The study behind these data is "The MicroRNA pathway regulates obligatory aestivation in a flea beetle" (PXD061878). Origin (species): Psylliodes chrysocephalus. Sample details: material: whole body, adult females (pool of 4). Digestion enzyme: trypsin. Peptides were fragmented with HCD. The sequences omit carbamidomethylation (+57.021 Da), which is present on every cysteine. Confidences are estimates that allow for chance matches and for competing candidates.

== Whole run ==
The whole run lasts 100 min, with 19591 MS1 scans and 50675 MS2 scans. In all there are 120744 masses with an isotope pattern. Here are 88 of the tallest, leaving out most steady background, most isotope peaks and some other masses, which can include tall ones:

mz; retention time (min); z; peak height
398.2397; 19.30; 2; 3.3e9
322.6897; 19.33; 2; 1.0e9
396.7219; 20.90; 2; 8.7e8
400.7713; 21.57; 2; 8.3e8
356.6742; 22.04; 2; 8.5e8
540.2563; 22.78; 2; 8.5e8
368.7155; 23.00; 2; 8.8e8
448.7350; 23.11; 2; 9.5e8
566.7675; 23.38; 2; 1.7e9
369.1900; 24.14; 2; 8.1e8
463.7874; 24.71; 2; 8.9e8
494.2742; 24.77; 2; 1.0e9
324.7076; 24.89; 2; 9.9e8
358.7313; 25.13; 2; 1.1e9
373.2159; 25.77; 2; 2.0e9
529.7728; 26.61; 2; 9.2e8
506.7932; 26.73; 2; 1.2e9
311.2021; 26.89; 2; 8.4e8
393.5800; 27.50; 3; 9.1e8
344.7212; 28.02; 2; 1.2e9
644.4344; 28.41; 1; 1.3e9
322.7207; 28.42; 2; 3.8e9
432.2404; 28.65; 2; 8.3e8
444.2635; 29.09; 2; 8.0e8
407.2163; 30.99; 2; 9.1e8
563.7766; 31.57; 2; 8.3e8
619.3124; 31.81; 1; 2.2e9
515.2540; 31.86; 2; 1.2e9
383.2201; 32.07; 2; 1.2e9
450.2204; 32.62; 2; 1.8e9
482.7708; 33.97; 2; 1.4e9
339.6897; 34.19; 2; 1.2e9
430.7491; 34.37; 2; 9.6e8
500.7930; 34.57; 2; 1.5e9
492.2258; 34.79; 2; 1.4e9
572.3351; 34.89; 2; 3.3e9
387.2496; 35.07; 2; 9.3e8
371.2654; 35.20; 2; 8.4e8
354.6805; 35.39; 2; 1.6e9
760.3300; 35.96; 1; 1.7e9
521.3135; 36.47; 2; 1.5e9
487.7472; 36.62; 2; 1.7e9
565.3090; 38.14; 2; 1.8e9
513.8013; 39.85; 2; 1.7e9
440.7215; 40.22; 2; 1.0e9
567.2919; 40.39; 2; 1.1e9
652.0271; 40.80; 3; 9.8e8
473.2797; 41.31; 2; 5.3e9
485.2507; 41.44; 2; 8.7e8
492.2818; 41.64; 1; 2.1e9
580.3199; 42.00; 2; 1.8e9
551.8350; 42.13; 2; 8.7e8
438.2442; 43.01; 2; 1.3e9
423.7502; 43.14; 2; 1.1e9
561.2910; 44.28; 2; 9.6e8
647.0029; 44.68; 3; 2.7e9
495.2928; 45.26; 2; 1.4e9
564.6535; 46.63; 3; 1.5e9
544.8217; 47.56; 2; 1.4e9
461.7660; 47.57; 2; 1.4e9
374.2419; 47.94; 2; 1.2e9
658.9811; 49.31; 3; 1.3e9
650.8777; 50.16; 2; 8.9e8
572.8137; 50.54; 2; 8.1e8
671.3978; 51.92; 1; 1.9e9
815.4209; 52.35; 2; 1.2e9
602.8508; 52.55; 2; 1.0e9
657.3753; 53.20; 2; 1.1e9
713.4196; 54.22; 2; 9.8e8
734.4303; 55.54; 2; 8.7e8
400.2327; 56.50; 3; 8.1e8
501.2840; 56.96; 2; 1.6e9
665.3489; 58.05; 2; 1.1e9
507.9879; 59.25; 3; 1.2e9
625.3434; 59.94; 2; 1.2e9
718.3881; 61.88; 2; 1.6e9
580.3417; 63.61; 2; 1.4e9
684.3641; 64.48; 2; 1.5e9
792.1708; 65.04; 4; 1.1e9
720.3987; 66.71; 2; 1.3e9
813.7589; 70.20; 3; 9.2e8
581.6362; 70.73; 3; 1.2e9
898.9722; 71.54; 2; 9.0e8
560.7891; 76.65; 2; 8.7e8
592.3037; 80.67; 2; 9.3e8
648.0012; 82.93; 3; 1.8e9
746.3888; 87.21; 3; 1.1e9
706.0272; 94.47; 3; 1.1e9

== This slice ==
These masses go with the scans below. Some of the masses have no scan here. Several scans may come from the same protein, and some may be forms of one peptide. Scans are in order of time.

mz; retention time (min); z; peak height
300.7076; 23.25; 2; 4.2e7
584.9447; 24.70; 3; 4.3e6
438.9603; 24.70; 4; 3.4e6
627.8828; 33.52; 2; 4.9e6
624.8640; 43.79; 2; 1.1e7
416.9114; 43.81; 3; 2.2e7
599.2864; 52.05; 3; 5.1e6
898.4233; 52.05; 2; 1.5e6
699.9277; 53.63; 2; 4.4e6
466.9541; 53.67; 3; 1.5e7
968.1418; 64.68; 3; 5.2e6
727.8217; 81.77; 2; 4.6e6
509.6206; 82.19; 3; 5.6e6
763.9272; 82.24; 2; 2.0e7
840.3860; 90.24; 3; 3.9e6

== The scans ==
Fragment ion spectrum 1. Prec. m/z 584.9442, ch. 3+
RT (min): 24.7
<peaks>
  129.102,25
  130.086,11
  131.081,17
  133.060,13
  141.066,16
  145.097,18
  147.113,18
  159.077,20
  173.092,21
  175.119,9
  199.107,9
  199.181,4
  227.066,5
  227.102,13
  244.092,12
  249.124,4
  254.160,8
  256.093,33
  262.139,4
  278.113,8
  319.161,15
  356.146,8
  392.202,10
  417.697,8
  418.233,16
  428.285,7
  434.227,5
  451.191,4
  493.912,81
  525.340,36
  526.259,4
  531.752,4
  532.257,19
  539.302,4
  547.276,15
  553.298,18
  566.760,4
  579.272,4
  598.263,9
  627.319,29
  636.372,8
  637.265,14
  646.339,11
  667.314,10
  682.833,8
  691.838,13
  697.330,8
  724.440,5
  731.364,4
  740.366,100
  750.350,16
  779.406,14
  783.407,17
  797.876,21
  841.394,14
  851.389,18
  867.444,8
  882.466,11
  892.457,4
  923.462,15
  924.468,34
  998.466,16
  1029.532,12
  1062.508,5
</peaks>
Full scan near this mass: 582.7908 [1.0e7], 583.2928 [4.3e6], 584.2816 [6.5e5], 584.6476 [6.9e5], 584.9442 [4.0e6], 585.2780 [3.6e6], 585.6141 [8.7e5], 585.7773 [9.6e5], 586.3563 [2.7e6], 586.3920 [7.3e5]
Ion assignments: 129.10 y1-18, 130.09 y1-17, 131.08 a2, 141.07 b2-18, 147.11 y1, 159.08 b2, 199.11 internal-PE-28, 227.10 internal-PE, 256.09 b3-18, 262.14 y2, 319.16 y3, 392.20 y7(2+), 418.23 y4, 451.19 internal-PESH, 493.91 y13(3+), 532.26 y14(3+), 547.28 y5, 579.27 p-17(3+), 598.26 internal-PESHF, 627.32 y11(2+), 646.34 y6, 682.83 y12-18(2+), 691.84 y12(2+), 697.33 internal-PESHFV, 731.36 y13-18(2+), 740.37 y13(2+), 783.41 y7, 797.88 y14(2+), 841.39 y15(2+), 882.47 y8, 1029.53 y9
Candidate sequences:
- ASDPESHFVHVEVGDK, near certain, 99%

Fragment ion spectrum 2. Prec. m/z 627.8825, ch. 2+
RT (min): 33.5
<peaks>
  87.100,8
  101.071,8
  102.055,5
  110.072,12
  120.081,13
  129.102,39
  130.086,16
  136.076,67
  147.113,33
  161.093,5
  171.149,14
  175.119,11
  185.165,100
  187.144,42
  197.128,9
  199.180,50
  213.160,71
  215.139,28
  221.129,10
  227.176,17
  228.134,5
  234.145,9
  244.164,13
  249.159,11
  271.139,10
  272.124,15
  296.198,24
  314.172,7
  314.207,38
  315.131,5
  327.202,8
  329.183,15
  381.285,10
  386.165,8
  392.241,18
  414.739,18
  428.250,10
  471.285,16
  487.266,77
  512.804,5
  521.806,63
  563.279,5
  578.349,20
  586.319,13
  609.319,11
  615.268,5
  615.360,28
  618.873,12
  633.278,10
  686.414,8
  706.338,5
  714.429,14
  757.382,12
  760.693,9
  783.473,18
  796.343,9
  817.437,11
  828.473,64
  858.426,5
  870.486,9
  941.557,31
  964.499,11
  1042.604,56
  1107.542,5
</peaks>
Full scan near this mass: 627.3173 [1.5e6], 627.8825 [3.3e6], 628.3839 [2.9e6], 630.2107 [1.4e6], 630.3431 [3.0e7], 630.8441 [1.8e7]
Ion assignments: 129.10 y1-18, 130.09 y1-17, 147.11 y1, 185.17 a2, 187.14 internal-LT-28, 197.13 internal-LT-18, 213.16 b2, 215.14 internal-LT, 228.13 internal-IN, 296.20 b3-18, 314.21 b3, 327.20 internal-INV, 329.18 internal-TIN, 414.74 y7(2+), 428.25 internal-TINV, 471.29 y8(2+), 487.27 y4, 512.80 y9-18(2+), 521.81 y9(2+), 578.35 y10(2+), 615.36 y5, 618.87 p-18(2+), 714.43 y6, 828.47 y7, 941.56 y8, 1042.60 y9
Candidate sequences:
- VLTINVKPGWK, near certain, 99%

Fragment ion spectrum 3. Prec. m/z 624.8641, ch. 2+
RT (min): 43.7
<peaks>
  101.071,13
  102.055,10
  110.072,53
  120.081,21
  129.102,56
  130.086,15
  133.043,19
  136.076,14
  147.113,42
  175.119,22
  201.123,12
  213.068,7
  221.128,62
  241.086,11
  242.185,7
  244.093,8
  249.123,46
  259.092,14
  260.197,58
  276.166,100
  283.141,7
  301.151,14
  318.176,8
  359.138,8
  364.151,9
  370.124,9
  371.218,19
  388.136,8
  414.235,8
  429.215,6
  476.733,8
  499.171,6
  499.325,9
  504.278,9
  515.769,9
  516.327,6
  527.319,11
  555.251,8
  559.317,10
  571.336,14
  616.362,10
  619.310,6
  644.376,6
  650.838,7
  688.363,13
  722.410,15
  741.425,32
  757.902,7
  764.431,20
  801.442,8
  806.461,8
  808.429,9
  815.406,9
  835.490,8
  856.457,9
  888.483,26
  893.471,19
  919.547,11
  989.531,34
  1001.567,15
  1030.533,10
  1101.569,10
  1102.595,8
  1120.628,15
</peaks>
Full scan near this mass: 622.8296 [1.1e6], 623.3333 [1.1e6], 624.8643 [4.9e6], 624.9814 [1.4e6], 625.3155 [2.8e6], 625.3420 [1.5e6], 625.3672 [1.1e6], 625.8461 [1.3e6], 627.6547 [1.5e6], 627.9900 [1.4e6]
Ion assignments: 120.08 imm. F, 129.10 y1-18, 130.09 y1-17, 147.11 y1, 242.19 y2-18, 260.20 y2, 283.14 b3-18, 301.15 b3, 364.15 internal-TFD, 414.24 b4, 499.33 a5, 504.28 y4-18, 527.32 b5, 722.41 y6, 835.49 y7, 989.53 b9, 1120.63 y10
Candidate sequences:
- KGDLIVTFDIK, near certain, 99%
Another precursor seems to contribute: CPTSNLVAHEFIIDTR [z=3] - 175.12 y1, 276.17 y2, 359.14 b3, 764.43 y6, 893.47 y7, 1030.53 y8, 1101.57 y9

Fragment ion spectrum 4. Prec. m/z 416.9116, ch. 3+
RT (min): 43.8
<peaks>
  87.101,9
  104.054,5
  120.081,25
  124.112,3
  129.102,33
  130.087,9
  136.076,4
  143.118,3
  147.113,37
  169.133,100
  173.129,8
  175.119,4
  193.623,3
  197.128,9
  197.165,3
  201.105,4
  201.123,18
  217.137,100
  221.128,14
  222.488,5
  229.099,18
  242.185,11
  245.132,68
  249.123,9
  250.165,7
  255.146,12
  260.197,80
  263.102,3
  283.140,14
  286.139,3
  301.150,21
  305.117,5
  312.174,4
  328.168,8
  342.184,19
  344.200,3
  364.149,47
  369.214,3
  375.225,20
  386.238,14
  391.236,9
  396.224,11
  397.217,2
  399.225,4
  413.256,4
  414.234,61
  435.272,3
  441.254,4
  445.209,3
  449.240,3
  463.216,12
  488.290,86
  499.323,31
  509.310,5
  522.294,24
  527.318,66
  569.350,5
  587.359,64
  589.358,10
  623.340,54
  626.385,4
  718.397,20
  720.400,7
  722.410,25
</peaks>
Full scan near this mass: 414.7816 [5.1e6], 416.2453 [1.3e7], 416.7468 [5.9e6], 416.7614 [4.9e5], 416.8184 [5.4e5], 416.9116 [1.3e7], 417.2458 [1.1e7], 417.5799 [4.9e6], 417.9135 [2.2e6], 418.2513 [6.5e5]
The same neutral mass as scan 3, at another charge and at about the same time. The peaks in common include that scan's b3, b4, b5, y1, y2 and y6.
Ion assignments: 120.08 imm. F, 129.10 y1-18, 130.09 y1-17, 147.11 y1, 242.19 y2-18, 260.20 y2, 283.14 b3-18, 286.14 internal-GDL, 301.15 b3, 312.17 y5(2+), 364.15 internal-TFD, 375.23 y3, 386.24 a4, 396.22 b4-18, 399.23 internal-GDLI, 414.23 b4, 463.22 internal-VTFD, 499.32 a5, 509.31 b5-18, 522.29 y4, 527.32 b5, 623.34 y5, 626.39 b6, 722.41 y6
Candidate sequences:
- KGDLIVTFDIK, near certain, 99%
Another precursor seems to contribute: LMVPMLK [z=2] - 245.13 b2, 344.20 b3, 391.24 y3, 441.25 b4, 488.29 y4, 587.36 y5, 718.40 y6

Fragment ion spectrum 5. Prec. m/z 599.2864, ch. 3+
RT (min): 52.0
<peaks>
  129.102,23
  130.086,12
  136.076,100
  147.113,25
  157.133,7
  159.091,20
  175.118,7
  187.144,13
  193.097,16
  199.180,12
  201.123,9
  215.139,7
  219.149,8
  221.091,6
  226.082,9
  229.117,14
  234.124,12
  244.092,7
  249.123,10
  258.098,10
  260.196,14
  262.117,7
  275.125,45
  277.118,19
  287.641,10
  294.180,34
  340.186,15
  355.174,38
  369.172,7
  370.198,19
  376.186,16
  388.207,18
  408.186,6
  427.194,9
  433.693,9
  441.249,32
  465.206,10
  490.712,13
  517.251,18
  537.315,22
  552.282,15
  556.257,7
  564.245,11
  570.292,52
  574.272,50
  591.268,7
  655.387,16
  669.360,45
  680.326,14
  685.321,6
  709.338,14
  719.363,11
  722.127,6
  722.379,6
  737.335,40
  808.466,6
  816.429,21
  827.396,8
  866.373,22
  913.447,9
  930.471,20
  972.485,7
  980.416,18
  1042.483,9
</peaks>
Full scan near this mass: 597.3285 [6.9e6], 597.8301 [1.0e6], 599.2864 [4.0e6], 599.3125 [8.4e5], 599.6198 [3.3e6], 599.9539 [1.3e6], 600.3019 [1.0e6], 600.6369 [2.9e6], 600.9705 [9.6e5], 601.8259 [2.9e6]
Ion assignments: 129.10 y1-18, 130.09 y1-17, 136.08 imm. Y, 147.11 y1, 193.10 internal-GY-28, 201.12 internal-VE-28, 221.09 internal-GY, 226.08 internal-EN-18, 229.12 internal-VE, 234.12 internal-NF-28, 244.09 internal-EN, 249.12 internal-EF-28, 262.12 internal-NF, 275.13 b2, 277.12 internal-EF, 287.64 b5(2+), 294.18 y2, 369.17 b6(2+), 370.20 b3-18, 376.19 internal-FVE, 388.21 b3, 433.69 b7(2+), 441.25 y3, 490.71 b8(2+), 517.25 b4, 552.28 y4-18, 556.26 b5-18, 564.25 b9(2+), 570.29 y4, 574.27 b5, 669.36 y5, 709.34 a6, 737.34 b6, 816.43 y6, 866.37 b7, 913.45 y7-17, 930.47 y7, 980.42 b8, 1042.48 y8-17
Candidate sequences:
- HHIEGYENFVEFFK, near certain, 99%

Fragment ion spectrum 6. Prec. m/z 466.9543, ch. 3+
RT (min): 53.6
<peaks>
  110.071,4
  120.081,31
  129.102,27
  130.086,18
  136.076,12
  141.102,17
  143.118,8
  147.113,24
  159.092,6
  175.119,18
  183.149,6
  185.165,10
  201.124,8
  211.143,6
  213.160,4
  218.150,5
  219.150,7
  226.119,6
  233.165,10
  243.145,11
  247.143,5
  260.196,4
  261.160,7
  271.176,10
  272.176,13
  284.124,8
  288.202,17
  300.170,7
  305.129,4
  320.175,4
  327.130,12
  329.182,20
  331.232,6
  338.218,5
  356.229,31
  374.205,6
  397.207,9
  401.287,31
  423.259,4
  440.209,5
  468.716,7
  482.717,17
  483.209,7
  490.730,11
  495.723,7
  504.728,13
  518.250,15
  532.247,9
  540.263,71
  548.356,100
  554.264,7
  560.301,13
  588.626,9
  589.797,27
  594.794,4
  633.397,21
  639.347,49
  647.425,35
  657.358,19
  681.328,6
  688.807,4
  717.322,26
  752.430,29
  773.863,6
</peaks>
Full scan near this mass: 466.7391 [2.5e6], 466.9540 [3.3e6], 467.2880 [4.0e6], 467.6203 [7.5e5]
Ion assignments: 120.08 imm. F, 175.12 y1, 226.12 b2-17, 243.15 b2, 271.18 y2-17, 284.12 internal-PAD, 288.20 y2, 320.18 b6(2+), 338.22 b3-18, 356.23 b3, 397.21 internal-IPAD, 401.29 y3, 548.36 y4, 639.35 b6, 647.43 y5, 752.43 b7
Candidate sequences:
- NKIPADIVFIIR, near certain, 99%

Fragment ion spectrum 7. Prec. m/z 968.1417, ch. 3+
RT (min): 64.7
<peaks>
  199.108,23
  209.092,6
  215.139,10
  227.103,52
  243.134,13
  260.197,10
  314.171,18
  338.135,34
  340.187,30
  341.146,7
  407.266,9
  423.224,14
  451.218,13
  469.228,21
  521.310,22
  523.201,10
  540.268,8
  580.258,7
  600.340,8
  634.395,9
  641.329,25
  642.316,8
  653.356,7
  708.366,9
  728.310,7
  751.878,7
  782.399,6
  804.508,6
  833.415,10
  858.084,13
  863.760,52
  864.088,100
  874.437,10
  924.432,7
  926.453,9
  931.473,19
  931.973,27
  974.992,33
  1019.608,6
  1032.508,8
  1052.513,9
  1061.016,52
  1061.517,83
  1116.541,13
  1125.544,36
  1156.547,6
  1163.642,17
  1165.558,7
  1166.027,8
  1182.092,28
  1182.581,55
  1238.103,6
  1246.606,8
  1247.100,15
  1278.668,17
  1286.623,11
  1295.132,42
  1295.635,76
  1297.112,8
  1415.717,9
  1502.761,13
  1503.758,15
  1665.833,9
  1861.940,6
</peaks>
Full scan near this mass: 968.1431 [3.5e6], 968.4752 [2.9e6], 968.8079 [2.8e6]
Ion assignments: 260.20 y2, 314.17 b3, 340.19 internal-IEP, 407.27 y3, 469.23 internal-IEPE, 521.31 y4, 540.27 b5, 634.40 y5, 653.36 b6, 708.37 y13(2+), 751.88 y14(2+), 782.40 b7, 804.51 y7, 833.42 y15(2+), 863.76 y24(3+), 864.09 y24(3+) 13C, 874.44 y16-17(2+), 931.47 y17(2+), 931.97 y17(2+) 13C, 974.99 y18(2+), 1019.61 y9, 1032.51 y19(2+), 1052.51 y20-17(2+), 1061.02 y20(2+), 1061.52 y20(2+) 13C, 1116.54 y21-18(2+), 1125.54 y21(2+), 1163.64 y11, 1182.09 y22(2+), 1238.10 y23-17(2+), 1246.61 y23(2+), 1247.10 y23(2+) 13C, 1278.67 y12, 1286.62 y24-17(2+), 1295.13 y24(2+), 1295.64 y24(2+) 13C, 1415.72 y13, 1502.76 y14, 1503.76 y14 13C, 1665.83 y15, 1861.94 y17
Candidate sequences:
- AIEPELEGDSPVYSHDGSTNGLINFIK, near certain, 99%

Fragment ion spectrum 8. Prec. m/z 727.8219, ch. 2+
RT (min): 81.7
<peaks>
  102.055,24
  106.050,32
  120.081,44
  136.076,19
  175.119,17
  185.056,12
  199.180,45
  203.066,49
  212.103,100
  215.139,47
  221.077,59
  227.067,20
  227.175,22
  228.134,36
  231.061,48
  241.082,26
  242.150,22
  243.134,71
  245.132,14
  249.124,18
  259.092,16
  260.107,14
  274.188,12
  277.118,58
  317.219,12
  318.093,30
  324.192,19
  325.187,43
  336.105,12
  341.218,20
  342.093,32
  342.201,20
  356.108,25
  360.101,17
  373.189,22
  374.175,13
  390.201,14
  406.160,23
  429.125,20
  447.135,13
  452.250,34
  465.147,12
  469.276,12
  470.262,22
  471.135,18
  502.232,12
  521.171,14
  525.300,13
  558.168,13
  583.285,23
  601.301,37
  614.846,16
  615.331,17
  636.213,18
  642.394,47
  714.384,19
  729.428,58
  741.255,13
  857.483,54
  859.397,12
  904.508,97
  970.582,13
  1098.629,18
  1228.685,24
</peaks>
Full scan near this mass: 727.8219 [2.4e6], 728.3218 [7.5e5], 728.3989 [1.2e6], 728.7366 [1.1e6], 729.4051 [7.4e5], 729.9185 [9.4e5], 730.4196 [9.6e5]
Ion assignments: 102.06 a1, 106.05 y1, 120.08 imm. F, 203.07 y2-18, 215.14 a2, 221.08 y2, 243.13 b2, 318.09 y3-18, 324.19 b3-18, 336.11 y3, 341.22 internal-LVQ, 342.09 internal-EDD-18, 342.20 b3, 360.10 internal-EDD, 373.19 internal-QML, 390.20 internal-LFE, 406.16 internal-FEE, 447.14 y4-18, 452.25 b4-18, 465.15 y4, 470.26 b4, 583.29 b5-18, 601.30 b5, 714.38 b6, 741.26 y6
Candidate sequences:
- ELVQMLFEEDDS, near certain, 99%

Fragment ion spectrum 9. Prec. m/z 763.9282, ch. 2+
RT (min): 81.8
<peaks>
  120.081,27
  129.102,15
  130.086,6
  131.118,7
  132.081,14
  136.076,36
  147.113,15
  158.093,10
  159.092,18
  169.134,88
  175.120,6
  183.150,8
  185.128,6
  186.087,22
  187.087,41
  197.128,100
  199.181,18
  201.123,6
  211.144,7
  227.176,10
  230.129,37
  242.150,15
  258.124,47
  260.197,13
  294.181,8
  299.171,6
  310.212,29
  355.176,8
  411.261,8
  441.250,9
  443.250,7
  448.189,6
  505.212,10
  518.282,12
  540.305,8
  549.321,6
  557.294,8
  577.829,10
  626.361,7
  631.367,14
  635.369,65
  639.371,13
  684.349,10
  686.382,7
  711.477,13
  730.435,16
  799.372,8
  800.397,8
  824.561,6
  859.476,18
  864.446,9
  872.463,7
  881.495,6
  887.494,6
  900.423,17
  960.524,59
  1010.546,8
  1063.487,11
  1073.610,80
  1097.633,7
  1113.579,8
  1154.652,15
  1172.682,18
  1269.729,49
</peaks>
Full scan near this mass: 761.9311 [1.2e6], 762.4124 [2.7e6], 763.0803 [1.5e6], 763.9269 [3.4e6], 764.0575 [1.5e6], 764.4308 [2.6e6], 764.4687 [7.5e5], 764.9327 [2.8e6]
Ion assignments: 129.10 y1-18, 130.09 y1-17, 147.11 y1, 159.09 imm. W, 169.13 internal-PV-28, 197.13 internal-PV, 230.13 a2, 258.12 b2, 260.20 y2, 310.21 internal-PVI, 355.18 b3, 411.26 internal-PVIT, 443.25 internal-VITE, 518.28 y4, 540.31 internal-PVITE, 549.32 b5-18, 626.36 y11-18(2+), 631.37 y5, 635.37 y11(2+), 639.37 internal-PVITEV, 730.44 y6, 859.48 y7, 960.52 y8, 1073.61 y9, 1172.68 y10, 1269.73 y11
Candidate sequences:
- AWPVITEVIEELK, near certain, 99%

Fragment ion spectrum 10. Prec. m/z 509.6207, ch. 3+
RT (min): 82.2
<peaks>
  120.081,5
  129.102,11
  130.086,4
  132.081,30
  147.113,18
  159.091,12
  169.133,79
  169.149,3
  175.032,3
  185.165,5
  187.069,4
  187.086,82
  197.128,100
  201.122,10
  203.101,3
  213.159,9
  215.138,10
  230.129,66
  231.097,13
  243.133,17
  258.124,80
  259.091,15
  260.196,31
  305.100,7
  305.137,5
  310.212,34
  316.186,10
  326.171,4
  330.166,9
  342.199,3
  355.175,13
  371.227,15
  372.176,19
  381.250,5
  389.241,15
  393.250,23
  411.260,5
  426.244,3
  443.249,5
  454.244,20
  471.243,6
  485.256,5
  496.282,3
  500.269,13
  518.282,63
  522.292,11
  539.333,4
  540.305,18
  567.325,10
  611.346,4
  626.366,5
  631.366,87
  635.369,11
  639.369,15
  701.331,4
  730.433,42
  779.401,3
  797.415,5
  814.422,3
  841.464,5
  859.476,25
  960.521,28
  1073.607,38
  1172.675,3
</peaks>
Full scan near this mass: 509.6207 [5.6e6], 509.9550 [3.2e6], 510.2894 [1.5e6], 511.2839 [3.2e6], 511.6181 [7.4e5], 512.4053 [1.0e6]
Same neutral mass as scan 9, in a different charge state and at about the same time. Recurring here: scan 9's y4, y5, y6, y7, y8, y9, y10 and y11(2+).
Ion assignments: 129.10 y1-18, 130.09 y1-17, 147.11 y1, 159.09 imm. W, 169.13 internal-PV-28, 185.17 internal-VI-28, 197.13 internal-PV, 203.10 internal-TE-28, 213.16 internal-VI, 215.14 internal-IT, 230.13 a2, 231.10 internal-TE, 243.13 internal-IE, 258.12 b2, 259.09 internal-EE, 260.20 y2, 310.21 internal-PVI, 316.19 y5(2+), 330.17 internal-TEV, 355.18 b3, 371.23 y3-18, 372.18 internal-IEE, 389.24 y3, 411.26 internal-PVIT, 443.25 internal-VITE, 454.24 b4, 471.24 internal-EVIE, 485.26 internal-IEEL, 500.27 y4-18, 518.28 y4, 539.33 a5, 540.31 internal-PVITE, 567.33 b5, 626.37 y11-18(2+), 631.37 y5, 635.37 y11(2+), 639.37 internal-PVITEV, 730.43 y6, 779.40 b7-18, 797.42 b7, 841.46 y7-18, 859.48 y7, 960.52 y8, 1073.61 y9, 1172.68 y10
Candidate sequences:
- AWPVITEVIEELK, near certain, 99%

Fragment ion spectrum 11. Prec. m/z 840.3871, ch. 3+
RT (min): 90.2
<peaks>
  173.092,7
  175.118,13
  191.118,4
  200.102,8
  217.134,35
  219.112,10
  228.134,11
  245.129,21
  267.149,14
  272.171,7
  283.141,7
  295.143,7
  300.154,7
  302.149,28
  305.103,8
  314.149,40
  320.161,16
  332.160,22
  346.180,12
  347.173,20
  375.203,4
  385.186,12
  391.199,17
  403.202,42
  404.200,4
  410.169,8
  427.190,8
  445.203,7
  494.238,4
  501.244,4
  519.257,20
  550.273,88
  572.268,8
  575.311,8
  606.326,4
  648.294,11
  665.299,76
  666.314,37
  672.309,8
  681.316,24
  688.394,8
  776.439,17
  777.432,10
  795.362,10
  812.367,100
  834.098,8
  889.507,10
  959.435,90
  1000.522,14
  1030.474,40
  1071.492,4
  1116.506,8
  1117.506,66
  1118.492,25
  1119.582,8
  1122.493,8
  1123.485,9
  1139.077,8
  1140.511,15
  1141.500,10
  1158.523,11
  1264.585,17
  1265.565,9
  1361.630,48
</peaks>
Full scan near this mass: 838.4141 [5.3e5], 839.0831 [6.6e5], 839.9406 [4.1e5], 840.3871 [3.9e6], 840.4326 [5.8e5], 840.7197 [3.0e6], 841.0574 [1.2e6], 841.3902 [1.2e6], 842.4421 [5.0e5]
Ion assignments: 173.09 b2, 175.12 y1, 191.12 internal-FA-28, 200.10 internal-AQ, 217.13 internal-PF-28, 219.11 internal-FA, 245.13 internal-PF, 267.15 internal-FF-28, 295.14 internal-FF, 302.15 b3-18, 314.15 internal-SPF-18, 320.16 b3, 332.16 internal-SPF, 346.18 y3, 347.17 internal-FAQ, 391.20 b4, 403.20 y4, 410.17 internal-FFD, 494.24 internal-FAQF, 501.24 b5-18, 519.26 b5, 550.27 y5, 665.30 y6, 666.31 b6, 672.31 y12-18(2+), 681.32 y12(2+), 812.37 y7, 959.44 y8, 1030.47 y9, 1071.49 b10, 1117.51 y10, 1140.51 b11-18, 1141.50 b11-17, 1158.52 b11, 1264.59 y11, 1361.63 y12
Candidate sequences:
- ATFAQFFGNSSPFSAFFDFGGNR, near certain, 99%

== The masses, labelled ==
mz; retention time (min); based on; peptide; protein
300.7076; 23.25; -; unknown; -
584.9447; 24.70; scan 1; ASDPESHFVHVEVGDK; Thioredoxin domain-containing protein 17 (A0A9P0CLM7)
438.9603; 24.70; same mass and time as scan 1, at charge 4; ASDPESHFVHVEVGDK; Thioredoxin domain-containing protein 17 (A0A9P0CLM7)
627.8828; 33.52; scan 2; VLTINVKPGWK; J domain-containing protein (A0A9P0CR77)
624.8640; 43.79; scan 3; KGDLIVTFDIK; J domain-containing protein (A0A9P0CR77)
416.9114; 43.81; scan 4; KGDLIVTFDIK; J domain-containing protein (A0A9P0CR77)
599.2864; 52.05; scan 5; HHIEGYENFVEFFK; Thioredoxin domain-containing protein 17 (A0A9P0CLM7)
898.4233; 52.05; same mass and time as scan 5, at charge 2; HHIEGYENFVEFFK; Thioredoxin domain-containing protein 17 (A0A9P0CLM7)
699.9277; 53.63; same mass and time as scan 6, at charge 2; NKIPADIVFIIR; J domain-containing protein (A0A9P0CR77)
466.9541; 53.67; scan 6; NKIPADIVFIIR; J domain-containing protein (A0A9P0CR77)
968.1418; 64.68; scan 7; AIEPELEGDSPVYSHDGSTNGLINFIK; a variant or close relative of Glucose-6-phosphate isomerase (A0A9P0CXS1)
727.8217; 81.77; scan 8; ELVQMLFEEDDS; Thioredoxin domain-containing protein 17 (A0A9P0CLM7)
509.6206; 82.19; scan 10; AWPVITEVIEELK; Thioredoxin domain-containing protein 17 (A0A9P0CLM7)
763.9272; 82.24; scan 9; AWPVITEVIEELK; Thioredoxin domain-containing protein 17 (A0A9P0CLM7)
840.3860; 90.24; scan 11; ATFAQFFGNSSPFSAFFDFGGNR; J domain-containing protein (A0A9P0CR77)

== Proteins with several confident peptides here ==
- Scans 1, 5, 8, 9 and 10: 4 peptides of Thioredoxin domain-containing protein 17 (PSYICH_LOCUS2595, A0A9P0CLM7). These scans cover residues 5-18, 47-75 and 117-128 of its 128 residues.
- Scans 2, 3, 4, 6 and 11: 4 peptides of J domain-containing protein (PSYICH_LOCUS4410, A0A9P0CR77). These scans cover residues 99-121, 216-226, 242-253 and 325-335 of its 354 residues.